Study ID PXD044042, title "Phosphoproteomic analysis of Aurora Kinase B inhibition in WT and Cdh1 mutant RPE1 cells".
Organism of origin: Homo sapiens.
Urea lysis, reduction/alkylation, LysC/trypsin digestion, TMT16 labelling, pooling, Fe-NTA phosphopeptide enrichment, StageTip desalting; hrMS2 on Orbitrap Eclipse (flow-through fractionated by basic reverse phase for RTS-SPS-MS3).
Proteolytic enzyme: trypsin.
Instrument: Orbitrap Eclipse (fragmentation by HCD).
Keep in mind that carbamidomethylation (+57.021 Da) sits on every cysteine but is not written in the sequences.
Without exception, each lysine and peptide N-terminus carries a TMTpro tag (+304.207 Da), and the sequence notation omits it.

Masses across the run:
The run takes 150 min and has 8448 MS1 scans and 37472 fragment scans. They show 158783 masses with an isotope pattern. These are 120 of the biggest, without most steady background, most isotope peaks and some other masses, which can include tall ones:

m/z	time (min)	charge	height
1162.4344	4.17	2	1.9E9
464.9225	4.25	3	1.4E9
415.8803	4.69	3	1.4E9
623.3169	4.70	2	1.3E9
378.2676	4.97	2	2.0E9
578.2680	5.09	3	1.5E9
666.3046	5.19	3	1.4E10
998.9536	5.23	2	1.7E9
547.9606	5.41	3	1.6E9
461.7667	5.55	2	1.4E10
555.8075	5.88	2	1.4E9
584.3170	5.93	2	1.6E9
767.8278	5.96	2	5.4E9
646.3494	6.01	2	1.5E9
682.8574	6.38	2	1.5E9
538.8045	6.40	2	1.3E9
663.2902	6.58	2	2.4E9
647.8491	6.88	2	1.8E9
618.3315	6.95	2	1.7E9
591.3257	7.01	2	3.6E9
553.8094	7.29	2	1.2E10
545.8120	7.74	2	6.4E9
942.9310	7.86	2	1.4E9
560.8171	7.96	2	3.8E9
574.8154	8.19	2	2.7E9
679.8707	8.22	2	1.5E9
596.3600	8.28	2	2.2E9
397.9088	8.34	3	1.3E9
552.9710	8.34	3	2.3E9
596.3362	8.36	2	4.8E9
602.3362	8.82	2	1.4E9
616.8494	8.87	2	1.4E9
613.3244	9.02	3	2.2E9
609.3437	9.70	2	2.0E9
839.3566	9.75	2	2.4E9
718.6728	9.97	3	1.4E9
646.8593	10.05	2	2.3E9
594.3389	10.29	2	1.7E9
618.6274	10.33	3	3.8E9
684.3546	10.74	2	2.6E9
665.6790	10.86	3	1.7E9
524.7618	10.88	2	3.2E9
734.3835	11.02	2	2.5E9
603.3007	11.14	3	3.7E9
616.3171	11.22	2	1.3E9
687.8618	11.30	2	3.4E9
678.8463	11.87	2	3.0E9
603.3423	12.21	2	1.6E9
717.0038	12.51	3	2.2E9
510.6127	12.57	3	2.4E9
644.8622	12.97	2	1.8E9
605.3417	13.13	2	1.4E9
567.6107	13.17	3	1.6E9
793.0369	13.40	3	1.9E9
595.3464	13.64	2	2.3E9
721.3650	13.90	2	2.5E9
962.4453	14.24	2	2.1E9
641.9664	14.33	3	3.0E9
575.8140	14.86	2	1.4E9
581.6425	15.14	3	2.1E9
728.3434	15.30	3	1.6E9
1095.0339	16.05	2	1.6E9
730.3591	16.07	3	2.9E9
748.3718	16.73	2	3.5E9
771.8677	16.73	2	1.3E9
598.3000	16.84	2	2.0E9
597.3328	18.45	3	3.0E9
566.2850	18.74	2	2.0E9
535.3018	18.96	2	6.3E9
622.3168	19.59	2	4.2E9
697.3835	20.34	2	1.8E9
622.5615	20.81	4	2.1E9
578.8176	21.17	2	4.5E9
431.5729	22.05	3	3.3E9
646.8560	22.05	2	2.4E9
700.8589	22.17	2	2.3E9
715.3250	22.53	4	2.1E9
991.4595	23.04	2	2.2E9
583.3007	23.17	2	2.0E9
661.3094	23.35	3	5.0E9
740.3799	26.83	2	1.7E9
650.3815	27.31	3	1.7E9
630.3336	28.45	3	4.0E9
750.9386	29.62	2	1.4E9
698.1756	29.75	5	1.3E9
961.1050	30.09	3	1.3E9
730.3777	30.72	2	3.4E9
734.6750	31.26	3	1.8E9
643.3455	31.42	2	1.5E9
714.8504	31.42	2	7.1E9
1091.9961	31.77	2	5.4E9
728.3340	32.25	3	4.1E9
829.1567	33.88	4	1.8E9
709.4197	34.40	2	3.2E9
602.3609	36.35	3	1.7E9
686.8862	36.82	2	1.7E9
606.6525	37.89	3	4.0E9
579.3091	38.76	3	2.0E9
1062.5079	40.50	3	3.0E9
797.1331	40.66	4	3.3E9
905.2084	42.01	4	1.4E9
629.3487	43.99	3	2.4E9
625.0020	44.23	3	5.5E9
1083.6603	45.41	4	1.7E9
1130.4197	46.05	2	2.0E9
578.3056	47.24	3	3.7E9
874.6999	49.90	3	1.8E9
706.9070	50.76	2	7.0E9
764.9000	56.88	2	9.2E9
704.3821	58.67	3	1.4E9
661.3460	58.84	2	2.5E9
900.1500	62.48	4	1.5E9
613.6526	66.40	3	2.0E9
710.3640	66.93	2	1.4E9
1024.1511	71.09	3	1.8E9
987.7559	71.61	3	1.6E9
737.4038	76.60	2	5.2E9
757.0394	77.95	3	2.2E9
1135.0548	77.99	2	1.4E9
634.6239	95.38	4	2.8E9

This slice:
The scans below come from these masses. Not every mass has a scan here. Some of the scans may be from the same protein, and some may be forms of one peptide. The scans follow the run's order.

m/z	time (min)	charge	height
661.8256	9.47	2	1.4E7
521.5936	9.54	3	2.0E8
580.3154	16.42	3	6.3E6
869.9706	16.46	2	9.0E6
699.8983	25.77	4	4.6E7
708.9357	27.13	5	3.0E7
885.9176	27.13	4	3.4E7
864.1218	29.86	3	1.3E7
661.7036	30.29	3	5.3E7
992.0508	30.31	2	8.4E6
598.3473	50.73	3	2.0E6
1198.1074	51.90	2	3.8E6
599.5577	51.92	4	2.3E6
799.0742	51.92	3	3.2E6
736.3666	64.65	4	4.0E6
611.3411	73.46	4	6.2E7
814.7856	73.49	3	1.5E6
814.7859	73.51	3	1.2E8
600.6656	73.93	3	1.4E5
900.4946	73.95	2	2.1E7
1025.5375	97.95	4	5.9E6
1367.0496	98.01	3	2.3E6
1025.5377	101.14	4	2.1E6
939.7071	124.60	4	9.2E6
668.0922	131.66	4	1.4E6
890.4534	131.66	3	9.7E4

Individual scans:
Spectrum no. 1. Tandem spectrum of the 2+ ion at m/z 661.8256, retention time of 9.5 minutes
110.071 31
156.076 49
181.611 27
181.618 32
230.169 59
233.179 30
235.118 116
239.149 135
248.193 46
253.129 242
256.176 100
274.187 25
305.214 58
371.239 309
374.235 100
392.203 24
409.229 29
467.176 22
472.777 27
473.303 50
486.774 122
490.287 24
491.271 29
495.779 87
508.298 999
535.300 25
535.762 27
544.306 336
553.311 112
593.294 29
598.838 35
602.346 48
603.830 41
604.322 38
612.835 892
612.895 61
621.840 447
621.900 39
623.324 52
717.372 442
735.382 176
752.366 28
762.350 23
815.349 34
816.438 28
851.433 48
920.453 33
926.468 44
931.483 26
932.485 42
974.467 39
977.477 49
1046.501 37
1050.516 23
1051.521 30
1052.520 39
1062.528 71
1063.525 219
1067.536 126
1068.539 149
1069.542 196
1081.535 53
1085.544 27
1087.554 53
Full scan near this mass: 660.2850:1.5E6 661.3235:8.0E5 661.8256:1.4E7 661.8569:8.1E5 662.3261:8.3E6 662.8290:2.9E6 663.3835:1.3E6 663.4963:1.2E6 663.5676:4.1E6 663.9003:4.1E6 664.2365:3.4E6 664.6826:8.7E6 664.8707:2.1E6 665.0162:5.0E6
Interpreted peaks: y4 at 508.298; prec-H3PO4^2 at 612.835; b4-H3PO4 at 717.372; y2 at 253.129; b6-H3PO4^2 at 486.774; y2-H2O at 235.118; VR internal at 256.176; tag ion at 305.214; y5 at 623.324; b2-H3PO4 at 473.303; y1 at 156.076; b3-H3PO4 at 602.346; y7 at 851.433; b4 at 815.349; imm(H) at 110.071; y3 at 409.229; y4-NH3 at 491.271; b5-H3PO4 at 816.438; y6 at 752.366; b6^2 at 535.762; b7-H3PO4^2 at 535.300; y3-NH3 at 392.203; y4-H2O at 490.287
Call: S(+79.97)VEDVRPH
How sure: confident, 99%

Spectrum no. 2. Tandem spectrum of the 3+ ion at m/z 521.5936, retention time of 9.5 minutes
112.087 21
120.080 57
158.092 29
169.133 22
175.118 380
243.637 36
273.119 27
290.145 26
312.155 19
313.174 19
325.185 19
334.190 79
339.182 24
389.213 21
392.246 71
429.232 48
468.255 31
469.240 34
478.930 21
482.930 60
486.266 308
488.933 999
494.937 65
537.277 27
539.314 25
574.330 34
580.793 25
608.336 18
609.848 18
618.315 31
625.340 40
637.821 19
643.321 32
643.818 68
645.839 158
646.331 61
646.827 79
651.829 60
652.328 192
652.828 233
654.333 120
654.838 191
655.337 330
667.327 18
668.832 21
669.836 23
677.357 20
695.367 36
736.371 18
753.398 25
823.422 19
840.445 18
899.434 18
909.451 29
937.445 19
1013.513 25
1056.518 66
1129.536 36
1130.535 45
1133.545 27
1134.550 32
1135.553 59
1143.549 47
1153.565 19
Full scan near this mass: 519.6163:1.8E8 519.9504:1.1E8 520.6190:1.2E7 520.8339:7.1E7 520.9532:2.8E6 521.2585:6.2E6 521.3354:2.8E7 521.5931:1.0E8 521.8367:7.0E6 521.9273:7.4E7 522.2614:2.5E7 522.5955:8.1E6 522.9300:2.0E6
Interpreted peaks: prec-H3PO4^3 at 488.933; y1 at 175.118; y4 at 486.266; b9-H3PO4^2 at 645.839; b1 at 392.246; imm(F) at 120.080; y7^2 at 429.232; y5-NH3 at 625.340; y4^2 at 243.637; b4-H3PO4 at 695.367; y4-NH3 at 469.240; y4-H2O at 468.255; y1-NH3 at 158.092; y9-H3PO4^2 at 537.277; y2-NH3 at 273.119; y2 at 290.145; y6-NH3 at 753.398; b2 at 539.314; y3 at 389.213; imm(R-NH3) at 112.087; PVD internal at 312.155; y5-NH3^2 at 313.174; b5-H3PO4 at 823.422; b3-H3PO4 at 608.336
Call: SFS(+79.97)SQRPVDR
How sure: confident, 98%

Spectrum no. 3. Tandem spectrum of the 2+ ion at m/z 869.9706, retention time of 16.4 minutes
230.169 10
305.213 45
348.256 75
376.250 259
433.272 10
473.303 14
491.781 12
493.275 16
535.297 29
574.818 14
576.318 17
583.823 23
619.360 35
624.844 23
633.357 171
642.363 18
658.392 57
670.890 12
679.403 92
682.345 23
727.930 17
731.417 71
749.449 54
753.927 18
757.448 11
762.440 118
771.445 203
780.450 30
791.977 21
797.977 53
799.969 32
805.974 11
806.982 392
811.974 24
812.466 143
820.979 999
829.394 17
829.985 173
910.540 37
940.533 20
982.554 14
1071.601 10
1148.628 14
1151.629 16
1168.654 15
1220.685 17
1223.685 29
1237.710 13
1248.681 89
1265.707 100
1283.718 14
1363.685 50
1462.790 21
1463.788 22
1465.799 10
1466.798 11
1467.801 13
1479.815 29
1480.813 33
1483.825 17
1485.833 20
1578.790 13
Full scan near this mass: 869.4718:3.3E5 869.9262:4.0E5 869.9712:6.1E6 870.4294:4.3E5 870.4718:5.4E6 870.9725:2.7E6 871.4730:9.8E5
Interpreted peaks: prec-H3PO4^2 at 820.979; b1 at 376.250; y12-H3PO4^2 at 633.357; b12-H3PO4^2 at 762.440; y12-H3PO4 at 1265.707; b10^2 at 679.403; a1 at 348.256; y7-H3PO4 at 731.417; y12 at 1363.685; tag ion at 305.213; b6 at 910.540; PPPSR internal at 535.297; y12^2 at 682.345; b11^2 at 727.930; y7 at 829.394; y11-H3PO4 at 1168.654; b2 at 473.303; b10-NH3^2 at 670.890; y10-H3PO4 at 1071.601
Call: APPPSRPPPRPS(+79.97)V
How sure: confident, 99%

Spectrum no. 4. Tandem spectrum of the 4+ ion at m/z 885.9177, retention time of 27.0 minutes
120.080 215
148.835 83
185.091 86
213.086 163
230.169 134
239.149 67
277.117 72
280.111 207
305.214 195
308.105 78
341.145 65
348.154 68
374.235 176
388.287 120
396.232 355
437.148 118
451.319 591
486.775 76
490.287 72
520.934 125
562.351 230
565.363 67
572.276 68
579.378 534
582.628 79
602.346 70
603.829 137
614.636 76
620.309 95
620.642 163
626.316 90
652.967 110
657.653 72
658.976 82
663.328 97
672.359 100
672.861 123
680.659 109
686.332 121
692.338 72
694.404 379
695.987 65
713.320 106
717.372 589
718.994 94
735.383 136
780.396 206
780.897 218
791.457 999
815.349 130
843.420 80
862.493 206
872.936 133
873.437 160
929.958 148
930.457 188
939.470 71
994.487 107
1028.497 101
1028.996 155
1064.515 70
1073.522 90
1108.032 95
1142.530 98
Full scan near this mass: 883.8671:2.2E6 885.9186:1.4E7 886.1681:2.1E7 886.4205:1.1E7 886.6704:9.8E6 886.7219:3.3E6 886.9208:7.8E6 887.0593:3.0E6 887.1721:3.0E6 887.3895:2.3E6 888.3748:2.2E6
Interpreted peaks: y4 at 791.457; y1 at 451.319; b4-H3PO4 at 717.372; y2 at 579.378; y3 at 694.404; y4^2 at 396.232; y2-NH3 at 562.351; b11-H3PO4^2 isotope at 780.897; imm(F) at 120.080; CF-CO internal at 280.111; b11-H3PO4^2 at 780.396; y5 at 862.493; tag ion at 305.214; b14-H3PO4^2 isotope at 930.457; PD internal at 213.086; b13-H3PO4^2 isotope at 873.437; b14-H3PO4^2 at 929.958; b8-H3PO4^2 at 603.829; b13-H3PO4^2 at 872.936; b4 at 815.349; b9-H3PO4^2 isotope at 672.861; CFE internal at 437.148; b14^3 at 652.967; b9-H3PO4^2 at 672.359; PD-CO internal at 185.091; CF internal at 308.105; b6-H3PO4^2 at 486.775; FE internal at 277.117; VRPH internal at 490.287; b3-H3PO4 at 602.346; FEA internal at 348.154; PDQ internal at 341.145
Call: S(+79.97)VEDVRPHHTDANNQSACFEAPDQK
How sure: confident, 99%

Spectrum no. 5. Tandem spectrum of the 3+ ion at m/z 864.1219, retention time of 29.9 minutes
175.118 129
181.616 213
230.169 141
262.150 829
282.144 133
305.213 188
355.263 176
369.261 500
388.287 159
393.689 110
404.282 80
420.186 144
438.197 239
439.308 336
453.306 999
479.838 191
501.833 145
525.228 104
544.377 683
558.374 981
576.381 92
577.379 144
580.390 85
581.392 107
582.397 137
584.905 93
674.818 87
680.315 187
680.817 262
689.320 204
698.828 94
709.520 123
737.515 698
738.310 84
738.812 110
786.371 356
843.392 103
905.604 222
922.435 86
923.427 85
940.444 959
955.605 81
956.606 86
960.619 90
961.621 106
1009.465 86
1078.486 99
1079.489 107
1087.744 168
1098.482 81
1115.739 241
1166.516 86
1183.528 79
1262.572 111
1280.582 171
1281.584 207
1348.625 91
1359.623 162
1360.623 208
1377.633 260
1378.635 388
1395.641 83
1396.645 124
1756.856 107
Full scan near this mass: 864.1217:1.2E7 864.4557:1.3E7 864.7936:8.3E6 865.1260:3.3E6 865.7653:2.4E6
Interpreted peaks: b3^2 at 453.306; b5^2 at 558.374; y9 at 940.444; y2 at 262.150; b1 at 737.515; b1^2 at 369.261; y14-H3PO4 isotope at 1378.635; y7 at 786.371; y14-H3PO4 at 1377.633; b5 at 1115.739; b3 at 905.604; y13-H3PO4 isotope at 1281.584; y6 at 689.320; tag ion at 305.213; y13-H3PO4 at 1280.582; a5 at 1087.744; b4^2 at 501.833; PPS internal at 282.144; y1 at 175.118; a1 at 709.520; y14^2 isotope at 738.812; y7^2 at 393.689; PPSQD internal at 525.228; y8 at 843.392; y10-H3PO4 at 1009.465; y9-H2O at 922.435; y9-NH3 at 923.427; y14^2 at 738.310; y12-H3PO4 at 1183.528
Call: KPAPLPPSSS(+79.97)PGPPSQDSR
How sure: fairly confident, 95%

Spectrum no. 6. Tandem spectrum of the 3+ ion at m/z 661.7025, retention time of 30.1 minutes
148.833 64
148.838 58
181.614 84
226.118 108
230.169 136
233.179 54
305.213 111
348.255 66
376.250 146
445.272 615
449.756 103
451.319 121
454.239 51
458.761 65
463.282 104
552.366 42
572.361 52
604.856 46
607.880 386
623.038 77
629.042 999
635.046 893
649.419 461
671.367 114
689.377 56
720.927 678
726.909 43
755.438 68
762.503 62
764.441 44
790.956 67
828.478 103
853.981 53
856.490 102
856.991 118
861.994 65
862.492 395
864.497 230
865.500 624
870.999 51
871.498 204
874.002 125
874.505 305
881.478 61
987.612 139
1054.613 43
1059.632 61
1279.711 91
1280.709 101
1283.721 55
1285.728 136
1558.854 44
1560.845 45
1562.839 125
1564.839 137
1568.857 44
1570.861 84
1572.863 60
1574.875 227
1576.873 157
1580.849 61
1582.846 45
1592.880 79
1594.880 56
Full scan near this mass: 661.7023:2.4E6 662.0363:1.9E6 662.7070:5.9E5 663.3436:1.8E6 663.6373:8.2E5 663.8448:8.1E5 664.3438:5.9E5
Interpreted peaks: prec-H3PO4^3 at 629.042; y10^2 at 720.927; b2-H3PO4 at 445.272; y3 at 649.419; y8^2 at 607.880; b1 at 376.250; y6 at 987.612; y1 at 451.319; b4-H3PO4 at 671.367; tag ion at 305.213; b6-H3PO4^2 at 449.756; y11-H3PO4^2 at 755.438; a1 at 348.255; y4 at 762.503; y7^2 at 572.361; PEAR internal at 454.239; y2 at 552.366
Call: AS(+79.97)PEARPQIPTK
How sure: confident, 99%

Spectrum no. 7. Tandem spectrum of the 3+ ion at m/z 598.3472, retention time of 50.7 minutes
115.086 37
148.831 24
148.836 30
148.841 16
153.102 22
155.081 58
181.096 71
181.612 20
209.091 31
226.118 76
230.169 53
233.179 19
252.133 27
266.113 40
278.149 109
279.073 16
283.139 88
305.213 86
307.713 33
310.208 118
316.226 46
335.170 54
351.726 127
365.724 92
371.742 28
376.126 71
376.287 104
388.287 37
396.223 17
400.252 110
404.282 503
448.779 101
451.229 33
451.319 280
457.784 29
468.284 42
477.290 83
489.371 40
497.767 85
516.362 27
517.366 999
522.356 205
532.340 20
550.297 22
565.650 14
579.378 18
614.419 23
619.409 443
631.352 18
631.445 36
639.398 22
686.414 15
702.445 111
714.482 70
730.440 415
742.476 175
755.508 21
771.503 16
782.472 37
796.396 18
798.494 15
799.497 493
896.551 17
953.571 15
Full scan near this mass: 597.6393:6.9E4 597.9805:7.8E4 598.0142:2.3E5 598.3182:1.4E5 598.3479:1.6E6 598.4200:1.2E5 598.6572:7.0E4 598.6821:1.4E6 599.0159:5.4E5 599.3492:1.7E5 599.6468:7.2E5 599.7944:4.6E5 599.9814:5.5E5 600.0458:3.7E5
Interpreted peaks: b2 at 517.366; b1 at 404.282; b5 at 799.497; y3 at 619.409; y1 at 451.319; y2 at 522.356; b4 at 742.476; y4-H3PO4^2 at 351.726; y3^2 at 310.208; y4-H3PO4 at 702.445; y5-H3PO4^2 at 400.252; a1 at 376.287; y6-H3PO4^2 at 448.779; PQG internal at 283.139; tag ion at 305.213; y6^2 at 497.767; y7-H3PO4^2 at 477.290; PQ internal at 226.118; PPT(+79.97) internal at 376.126; a4 at 714.482; GP internal at 155.081; a2 at 489.371; b5-NH3 at 782.472; GPP internal at 252.133; b3 at 614.419; LPQG internal at 396.223; b6 at 896.551; PT(+79.97) internal at 279.073; a5 at 771.503; y7-H3PO4 at 953.571
Call: VLPQGPPT(+79.97)PAK
How sure: confident, 99%

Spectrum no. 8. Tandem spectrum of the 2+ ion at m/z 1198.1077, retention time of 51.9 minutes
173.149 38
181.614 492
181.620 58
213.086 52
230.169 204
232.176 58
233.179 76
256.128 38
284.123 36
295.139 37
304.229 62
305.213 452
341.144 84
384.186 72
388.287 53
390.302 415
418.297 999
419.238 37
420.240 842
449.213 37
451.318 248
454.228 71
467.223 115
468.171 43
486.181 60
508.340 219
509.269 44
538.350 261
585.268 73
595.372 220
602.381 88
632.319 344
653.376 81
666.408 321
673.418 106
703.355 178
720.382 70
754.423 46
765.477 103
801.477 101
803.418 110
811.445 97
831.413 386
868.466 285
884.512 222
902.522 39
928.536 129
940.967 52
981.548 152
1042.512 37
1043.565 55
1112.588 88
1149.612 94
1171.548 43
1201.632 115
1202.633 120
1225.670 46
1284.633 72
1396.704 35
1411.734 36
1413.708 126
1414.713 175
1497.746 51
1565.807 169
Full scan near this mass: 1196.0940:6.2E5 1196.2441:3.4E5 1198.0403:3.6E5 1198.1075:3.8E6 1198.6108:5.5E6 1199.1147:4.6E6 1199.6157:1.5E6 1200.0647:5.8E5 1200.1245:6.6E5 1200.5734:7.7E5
Interpreted peaks: b1 at 418.297; tag ion at 305.213; a1 at 390.302; y4 at 666.408; y1 at 451.318; b6-H3PO4 at 884.512; y3 at 595.372; y2 at 508.340; y11 isotope at 1414.713; y6 at 928.536; y11 at 1413.708; y9 isotope at 1202.633; y9 at 1201.632; b4 at 673.418; y5 at 765.477; b5 at 801.477; b3 at 602.381; PSAQ internal at 384.186; PN(+0.98)GTD internal at 486.181; y7 at 1043.565; PSA internal at 256.128
Call: LPSAQT(+79.97)PN(+0.98)GTDYVASGK
How sure: fairly confident, 90%

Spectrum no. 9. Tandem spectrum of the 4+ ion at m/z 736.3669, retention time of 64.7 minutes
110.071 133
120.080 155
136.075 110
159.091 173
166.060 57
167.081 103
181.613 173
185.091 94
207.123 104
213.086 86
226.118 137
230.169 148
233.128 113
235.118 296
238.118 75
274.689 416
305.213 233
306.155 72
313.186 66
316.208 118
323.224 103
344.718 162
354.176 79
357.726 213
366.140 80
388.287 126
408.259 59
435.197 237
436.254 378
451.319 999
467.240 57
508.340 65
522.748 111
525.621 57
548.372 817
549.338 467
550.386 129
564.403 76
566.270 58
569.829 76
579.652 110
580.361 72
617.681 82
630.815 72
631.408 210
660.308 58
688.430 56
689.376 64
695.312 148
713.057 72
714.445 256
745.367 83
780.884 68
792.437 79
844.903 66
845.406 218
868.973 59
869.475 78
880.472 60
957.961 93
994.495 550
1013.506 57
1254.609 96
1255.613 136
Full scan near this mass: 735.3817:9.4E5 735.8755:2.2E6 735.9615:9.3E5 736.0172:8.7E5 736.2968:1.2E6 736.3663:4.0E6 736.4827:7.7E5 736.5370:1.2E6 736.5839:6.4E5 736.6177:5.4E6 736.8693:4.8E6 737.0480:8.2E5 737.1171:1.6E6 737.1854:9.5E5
Interpreted peaks: y1 at 451.319; y2 at 548.372; b6 at 994.495; b2 at 549.338; y2^2 at 274.689; b1 at 436.254; PH internal at 235.118; PHAE internal at 435.197; tag ion at 305.213; y3-H3PO4 at 631.408; imm(W) at 159.091; PYPHAE internal at 695.312; PQ internal at 226.118; b8 isotope at 1255.613; imm(H) at 110.071; y3-H3PO4^2 at 316.208; imm(Y) at 136.075; PH-CO internal at 207.123; b8 at 1254.609; DP-CO internal at 185.091; DP internal at 213.086; PQQ internal at 354.176; b4 at 792.437; PHA internal at 306.155; b12^2 at 844.903; a1 at 408.259; PYPHA internal at 566.270; PHAEPQ internal at 660.308
Call: MLWGSDPYPHAEPQQATT(+79.97)PK
How sure: fairly confident, 90%

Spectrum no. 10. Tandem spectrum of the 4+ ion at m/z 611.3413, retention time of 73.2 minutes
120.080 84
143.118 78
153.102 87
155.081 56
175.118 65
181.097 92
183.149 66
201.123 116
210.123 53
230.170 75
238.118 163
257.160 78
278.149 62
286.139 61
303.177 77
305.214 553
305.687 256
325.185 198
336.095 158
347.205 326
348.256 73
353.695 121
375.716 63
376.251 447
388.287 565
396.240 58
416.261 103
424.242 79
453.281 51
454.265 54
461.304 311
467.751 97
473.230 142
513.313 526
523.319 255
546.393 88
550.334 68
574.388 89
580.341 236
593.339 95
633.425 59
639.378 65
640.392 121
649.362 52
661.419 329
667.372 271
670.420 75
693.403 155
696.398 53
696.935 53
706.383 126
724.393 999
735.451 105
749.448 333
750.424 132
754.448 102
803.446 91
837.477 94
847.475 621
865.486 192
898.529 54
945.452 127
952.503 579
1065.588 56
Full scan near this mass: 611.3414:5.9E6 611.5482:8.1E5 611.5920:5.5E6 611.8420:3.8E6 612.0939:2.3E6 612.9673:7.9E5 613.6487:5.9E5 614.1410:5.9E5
Interpreted peaks: b5 at 724.393; y9-H3PO4 at 847.475; b7 at 952.503; tag ion at 305.214; y5 at 513.313; b1 at 376.251; b9^2 at 749.448; DIK internal at 661.419; y7-H3PO4^2 at 347.205; b4 at 667.372; y6^2 at 305.687; b2 at 523.319; b3 at 580.341; PGT(+79.97) internal at 336.095; y7-H3PO4 at 693.403; y9^2 at 473.230; y8-H3PO4 at 750.424; y9 at 945.452; b5-H2O at 706.383; y10-H3PO4^2 at 640.392; y4 at 416.261; y12-H3PO4^2 at 754.448; y6-NH3 at 593.339; b6 at 837.477; IK internal at 546.393; imm(F) at 120.080; y9-H3PO4^2 at 424.242; y5^2 at 257.160; y3 at 303.177; a1 at 348.256; a4 at 639.378; y1 at 175.118; y8-H3PO4^2 at 375.716; GID internal at 286.139; PG internal at 155.081; b8 at 1065.588; y11-H3PO4^2 at 696.935; a5 at 696.398; b4-H2O at 649.362
Call: AFGSGIDIKPGT(+79.97)PPIAGR
How sure: confident, 99%

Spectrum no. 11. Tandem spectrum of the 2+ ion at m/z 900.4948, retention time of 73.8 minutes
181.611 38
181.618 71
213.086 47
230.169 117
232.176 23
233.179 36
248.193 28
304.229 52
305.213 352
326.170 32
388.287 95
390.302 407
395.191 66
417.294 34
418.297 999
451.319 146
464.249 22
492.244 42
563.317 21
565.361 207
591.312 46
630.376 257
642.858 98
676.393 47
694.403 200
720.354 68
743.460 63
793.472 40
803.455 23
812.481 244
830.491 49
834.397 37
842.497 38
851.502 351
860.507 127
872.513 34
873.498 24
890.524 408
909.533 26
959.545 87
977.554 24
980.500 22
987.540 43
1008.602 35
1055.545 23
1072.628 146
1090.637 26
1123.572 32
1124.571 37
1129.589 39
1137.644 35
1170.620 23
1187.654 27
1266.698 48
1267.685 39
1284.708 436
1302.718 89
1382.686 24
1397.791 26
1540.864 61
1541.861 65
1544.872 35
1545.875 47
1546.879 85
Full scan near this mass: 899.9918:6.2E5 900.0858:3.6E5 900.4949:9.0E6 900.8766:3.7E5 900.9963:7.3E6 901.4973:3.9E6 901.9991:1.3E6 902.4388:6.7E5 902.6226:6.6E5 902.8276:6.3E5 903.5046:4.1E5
Interpreted peaks: b1 at 418.297; y9-H3PO4 at 1284.708; y5 at 890.524; a1 at 390.302; tag ion at 305.213; prec-H3PO4^2 at 851.502; b3 at 630.376; b5-H3PO4 at 812.481; y2 at 565.361; y3 at 694.403; y7-H3PO4 at 1072.628; y1 at 451.319; y9-H3PO4^2 at 642.858; y6-H3PO4 at 959.545; b4 at 743.460; PD internal at 213.086; y3-H2O at 676.393; y4 at 793.472; b7-H3PO4 at 1008.602; b8-H3PO4 at 1137.644; y5-H2O at 872.513; PDL internal at 326.170; y8-H3PO4 at 1187.654; b6-H3PO4 at 909.533; y9 at 1382.686; y5-NH3 at 873.498
Call: LPDLS(+79.97)PVENK
How sure: confident, 99%

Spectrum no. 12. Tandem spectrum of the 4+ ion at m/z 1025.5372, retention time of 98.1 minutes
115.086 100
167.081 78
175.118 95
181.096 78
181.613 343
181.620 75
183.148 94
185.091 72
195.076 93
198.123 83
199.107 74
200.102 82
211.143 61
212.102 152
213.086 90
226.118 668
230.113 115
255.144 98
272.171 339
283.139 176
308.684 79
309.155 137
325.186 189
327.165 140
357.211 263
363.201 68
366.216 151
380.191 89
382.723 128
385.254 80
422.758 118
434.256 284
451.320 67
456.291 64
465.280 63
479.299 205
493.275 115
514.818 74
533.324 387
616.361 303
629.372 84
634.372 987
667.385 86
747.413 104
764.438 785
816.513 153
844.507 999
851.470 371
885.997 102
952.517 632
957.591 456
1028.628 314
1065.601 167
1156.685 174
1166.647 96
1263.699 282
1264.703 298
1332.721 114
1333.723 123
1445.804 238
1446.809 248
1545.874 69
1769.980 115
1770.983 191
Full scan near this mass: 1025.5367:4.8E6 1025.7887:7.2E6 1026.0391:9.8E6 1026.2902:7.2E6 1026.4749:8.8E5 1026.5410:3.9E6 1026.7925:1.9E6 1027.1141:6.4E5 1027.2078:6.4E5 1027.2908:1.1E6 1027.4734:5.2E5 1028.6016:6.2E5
Interpreted peaks: b5 at 844.507; b3 at 634.372; y7 at 764.438; PQ internal at 226.118; y9 at 952.517; b6 at 957.591; b2 at 533.324; y8 at 851.470; y2 at 272.171; b7 at 1028.628; b3-H2O at 616.361; y12 isotope at 1264.703; b1 at 434.256; y12 at 1263.699; y14-H3PO4 isotope at 1446.809; y14-H3PO4 at 1445.804; y17-H3PO4 isotope at 1770.983; PQV internal at 325.186; GPQ internal at 283.139; b8 at 1156.685; y10 at 1065.601; a5 at 816.513; PN internal at 212.102; PQT internal at 327.165; PPN internal at 309.155; y7^2 at 382.723; y13-H3PO4 isotope at 1333.723; QT internal at 230.113; y17-H3PO4 at 1769.980; PPNAL internal at 493.275; y13-H3PO4 at 1332.721; y7-NH3 at 747.413; y2-NH3 at 255.144; y11 at 1166.647; y1 at 175.118; PI-CO internal at 183.148; PPNA internal at 380.191; y6 at 667.385; PQ-CO internal at 198.123; AQ internal at 200.102; y3 at 385.254; SP-H2O internal at 167.081; TP-H2O internal at 181.096; TP internal at 199.107; SP internal at 185.091; y4 at 456.291; PI internal at 211.143
Call: EVTPILAQTQSSGPQTSTTPQVLS(+79.97)PTITSPPNALPR
How sure: fairly confident, 95%

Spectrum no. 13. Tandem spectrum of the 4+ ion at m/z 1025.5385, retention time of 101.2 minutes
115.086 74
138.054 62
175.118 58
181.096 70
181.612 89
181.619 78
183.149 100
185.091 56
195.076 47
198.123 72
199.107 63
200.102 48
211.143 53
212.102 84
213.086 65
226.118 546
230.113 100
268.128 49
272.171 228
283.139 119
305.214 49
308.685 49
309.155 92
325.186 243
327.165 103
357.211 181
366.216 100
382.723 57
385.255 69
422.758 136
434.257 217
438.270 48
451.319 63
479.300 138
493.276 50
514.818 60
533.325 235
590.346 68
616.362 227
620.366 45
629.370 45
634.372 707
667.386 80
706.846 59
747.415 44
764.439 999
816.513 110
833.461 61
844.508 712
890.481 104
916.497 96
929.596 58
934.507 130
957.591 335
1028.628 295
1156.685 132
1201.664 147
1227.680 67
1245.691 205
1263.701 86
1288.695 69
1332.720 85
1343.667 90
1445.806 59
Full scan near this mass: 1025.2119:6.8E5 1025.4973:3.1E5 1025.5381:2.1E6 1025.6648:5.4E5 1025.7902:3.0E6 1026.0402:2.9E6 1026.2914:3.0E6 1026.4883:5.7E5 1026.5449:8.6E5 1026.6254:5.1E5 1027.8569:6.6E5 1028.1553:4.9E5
Same precursor as scan 12, but 3 min later. A modification may sit on another residue here, which would move the fragments between the two sites. Shared peaks include that scan's b7, b8, y1, y2, y3, y6, y7 and y7^2.
Interpreted peaks: y7 at 764.439; b5 at 844.508; b3 at 634.372; PQ internal at 226.118; b6 at 957.591; b7 at 1028.628; PQV internal at 325.186; b2 at 533.325; y2 at 272.171; b3-H2O at 616.362; b1 at 434.257; y12-H3PO4 at 1245.691; b8 at 1156.685; y9-H3PO4 at 934.507; GPQ internal at 283.139; a5 at 816.513; PQT internal at 327.165; QT internal at 230.113; PI-CO internal at 183.149; PPN internal at 309.155; y12 at 1343.667; y13-H3PO4 at 1332.720; PN internal at 212.102; y6 at 667.386; PQ-CO internal at 198.123; TP-H2O internal at 181.096; y3 at 385.255; TP internal at 199.107; y8-H3PO4 at 833.461; y13-H2O^2 at 706.846; y14-H3PO4 at 1445.806; a6 at 929.596; y1 at 175.118; y7^2 at 382.723; SP internal at 185.091; PI internal at 211.143; PPNAL internal at 493.276; tag ion at 305.214; AQ internal at 200.102; PQVL internal at 438.270; y7-NH3 at 747.415
Call: EVTPILAQTQSSGPQTSTTPQVLSPTITS(+79.97)PPNALPR
How sure: fairly confident, 85%

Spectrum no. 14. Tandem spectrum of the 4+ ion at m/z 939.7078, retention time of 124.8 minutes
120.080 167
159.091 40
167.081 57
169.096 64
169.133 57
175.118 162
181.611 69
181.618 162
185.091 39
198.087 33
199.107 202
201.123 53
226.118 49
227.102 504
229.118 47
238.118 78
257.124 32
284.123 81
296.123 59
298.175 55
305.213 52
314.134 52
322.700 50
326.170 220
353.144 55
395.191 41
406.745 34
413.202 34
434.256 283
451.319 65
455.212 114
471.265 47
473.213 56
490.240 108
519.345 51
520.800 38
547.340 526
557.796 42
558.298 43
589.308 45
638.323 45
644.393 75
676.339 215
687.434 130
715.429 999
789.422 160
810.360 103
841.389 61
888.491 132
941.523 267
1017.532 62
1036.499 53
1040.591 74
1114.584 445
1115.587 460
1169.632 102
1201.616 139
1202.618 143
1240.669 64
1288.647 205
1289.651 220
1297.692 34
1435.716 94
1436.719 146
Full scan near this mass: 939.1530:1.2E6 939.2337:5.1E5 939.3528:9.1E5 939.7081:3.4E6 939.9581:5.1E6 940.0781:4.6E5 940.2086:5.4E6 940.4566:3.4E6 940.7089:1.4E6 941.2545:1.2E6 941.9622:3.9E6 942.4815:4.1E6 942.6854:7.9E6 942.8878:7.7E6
Interpreted peaks: no ion series assigned
Call: not identified

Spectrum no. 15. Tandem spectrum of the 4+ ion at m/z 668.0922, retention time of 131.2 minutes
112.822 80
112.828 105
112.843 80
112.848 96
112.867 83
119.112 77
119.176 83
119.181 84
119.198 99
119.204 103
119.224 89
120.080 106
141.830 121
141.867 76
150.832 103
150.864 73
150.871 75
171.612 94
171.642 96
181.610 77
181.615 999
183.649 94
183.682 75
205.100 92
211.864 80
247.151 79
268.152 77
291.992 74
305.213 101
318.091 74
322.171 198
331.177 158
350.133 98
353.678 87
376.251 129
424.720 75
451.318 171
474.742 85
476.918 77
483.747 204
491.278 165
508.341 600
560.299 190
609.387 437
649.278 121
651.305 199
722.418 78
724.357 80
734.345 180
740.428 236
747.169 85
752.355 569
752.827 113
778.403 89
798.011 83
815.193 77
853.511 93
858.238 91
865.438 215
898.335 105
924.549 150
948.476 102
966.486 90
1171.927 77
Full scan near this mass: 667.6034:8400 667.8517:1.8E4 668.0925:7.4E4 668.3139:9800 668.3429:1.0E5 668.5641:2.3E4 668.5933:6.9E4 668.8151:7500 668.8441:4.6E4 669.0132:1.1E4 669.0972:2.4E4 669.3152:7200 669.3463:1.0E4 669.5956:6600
Interpreted peaks: y2 at 508.341; b4 at 752.355; y3 at 609.387; y4 at 740.428; b5 at 865.438; b3 at 651.305; b4-H2O at 734.345; y1 at 451.318; b2 at 491.278; y6 at 924.549; b1 at 376.251; imm(F) at 120.080; b6-H2O at 948.476; tag ion at 305.213; SDF internal at 350.133; y5 at 853.511; b6 at 966.486; y12-NH3^2 at 778.403; a4 at 724.357; y4-H2O at 722.418; DSD internal at 318.091
Call: ADCTITMADSDFLALMTGK
How sure: confident, 99%

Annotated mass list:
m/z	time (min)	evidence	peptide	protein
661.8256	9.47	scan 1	S(+79.97)VEDVRPH	PRRC2C
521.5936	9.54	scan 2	SFS(+79.97)SQRPVDR	PRRC2C
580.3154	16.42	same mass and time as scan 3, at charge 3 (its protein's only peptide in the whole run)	APPPSRPPPRPS(+79.97)V	ANTXR1 (rests on one peptide)
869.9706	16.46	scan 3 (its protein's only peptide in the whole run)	APPPSRPPPRPS(+79.97)V	ANTXR1 (rests on one peptide)
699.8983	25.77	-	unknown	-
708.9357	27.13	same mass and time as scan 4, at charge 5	S(+79.97)VEDVRPHHTDANNQSACFEAPDQK	PRRC2C
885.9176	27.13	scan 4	S(+79.97)VEDVRPHHTDANNQSACFEAPDQK	PRRC2C
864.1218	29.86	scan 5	KPAPLPPSSS(+79.97)PGPPSQDSR	MICALL1
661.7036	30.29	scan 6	AS(+79.97)PEARPQIPTK	MICALL1
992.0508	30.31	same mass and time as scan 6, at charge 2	AS(+79.97)PEARPQIPTK	MICALL1
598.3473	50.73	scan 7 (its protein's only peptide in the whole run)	VLPQGPPT(+79.97)PAK	CDAN1 (rests on one peptide)
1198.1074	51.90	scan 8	LPSAQT(+79.97)PN(+0.98)GTDYVASGK	PRRC2C
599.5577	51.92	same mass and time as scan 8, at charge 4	LPSAQT(+79.97)PN(+0.98)GTDYVASGK	PRRC2C
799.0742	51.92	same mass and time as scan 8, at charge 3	LPSAQT(+79.97)PN(+0.98)GTDYVASGK	PRRC2C
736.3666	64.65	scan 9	MLWGSDPYPHAEPQQATT(+79.97)PK	PRRC2C
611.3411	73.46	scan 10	AFGSGIDIKPGT(+79.97)PPIAGR	PRRC2C
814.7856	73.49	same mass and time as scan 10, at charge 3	AFGSGIDIKPGT(+79.97)PPIAGR	PRRC2C
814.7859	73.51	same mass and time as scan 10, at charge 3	AFGSGIDIKPGT(+79.97)PPIAGR	PRRC2C
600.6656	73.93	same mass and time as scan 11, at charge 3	LPDLS(+79.97)PVENK	PRRC2C
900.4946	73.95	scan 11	LPDLS(+79.97)PVENK	PRRC2C
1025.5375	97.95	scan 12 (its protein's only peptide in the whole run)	EVTPILAQTQSSGPQTSTTPQVLS(+79.97)PTITSPPNALPR	CDC27 (rests on one peptide)
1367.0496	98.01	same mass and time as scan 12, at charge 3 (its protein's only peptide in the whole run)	EVTPILAQTQSSGPQTSTTPQVLS(+79.97)PTITSPPNALPR	CDC27 (rests on one peptide)
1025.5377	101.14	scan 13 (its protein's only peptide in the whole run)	EVTPILAQTQSSGPQTSTTPQVLSPTITS(+79.97)PPNALPR	CDC27 (rests on one peptide)
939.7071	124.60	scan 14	unknown	-
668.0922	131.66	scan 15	ADCTITMADSDFLALMTGK	SCP2
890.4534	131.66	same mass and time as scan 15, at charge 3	ADCTITMADSDFLALMTGK	SCP2

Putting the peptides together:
- Scans 1, 2, 4, 8, 9, 10 and 11: 7 peptides of Protein PRRC2C (PRRC2C, Q9Y520). These scans cover residues 805-824, 878-902, 1542-1551, 1960-1976, 2101-2110 and 2662-2679 of its 2896 residues.
- Scans 5 and 6: 2 peptides of MICAL-like protein 1 (MICALL1, Q8N3F8). These scans cover residues 272-283 and 382-400 of its 863 residues.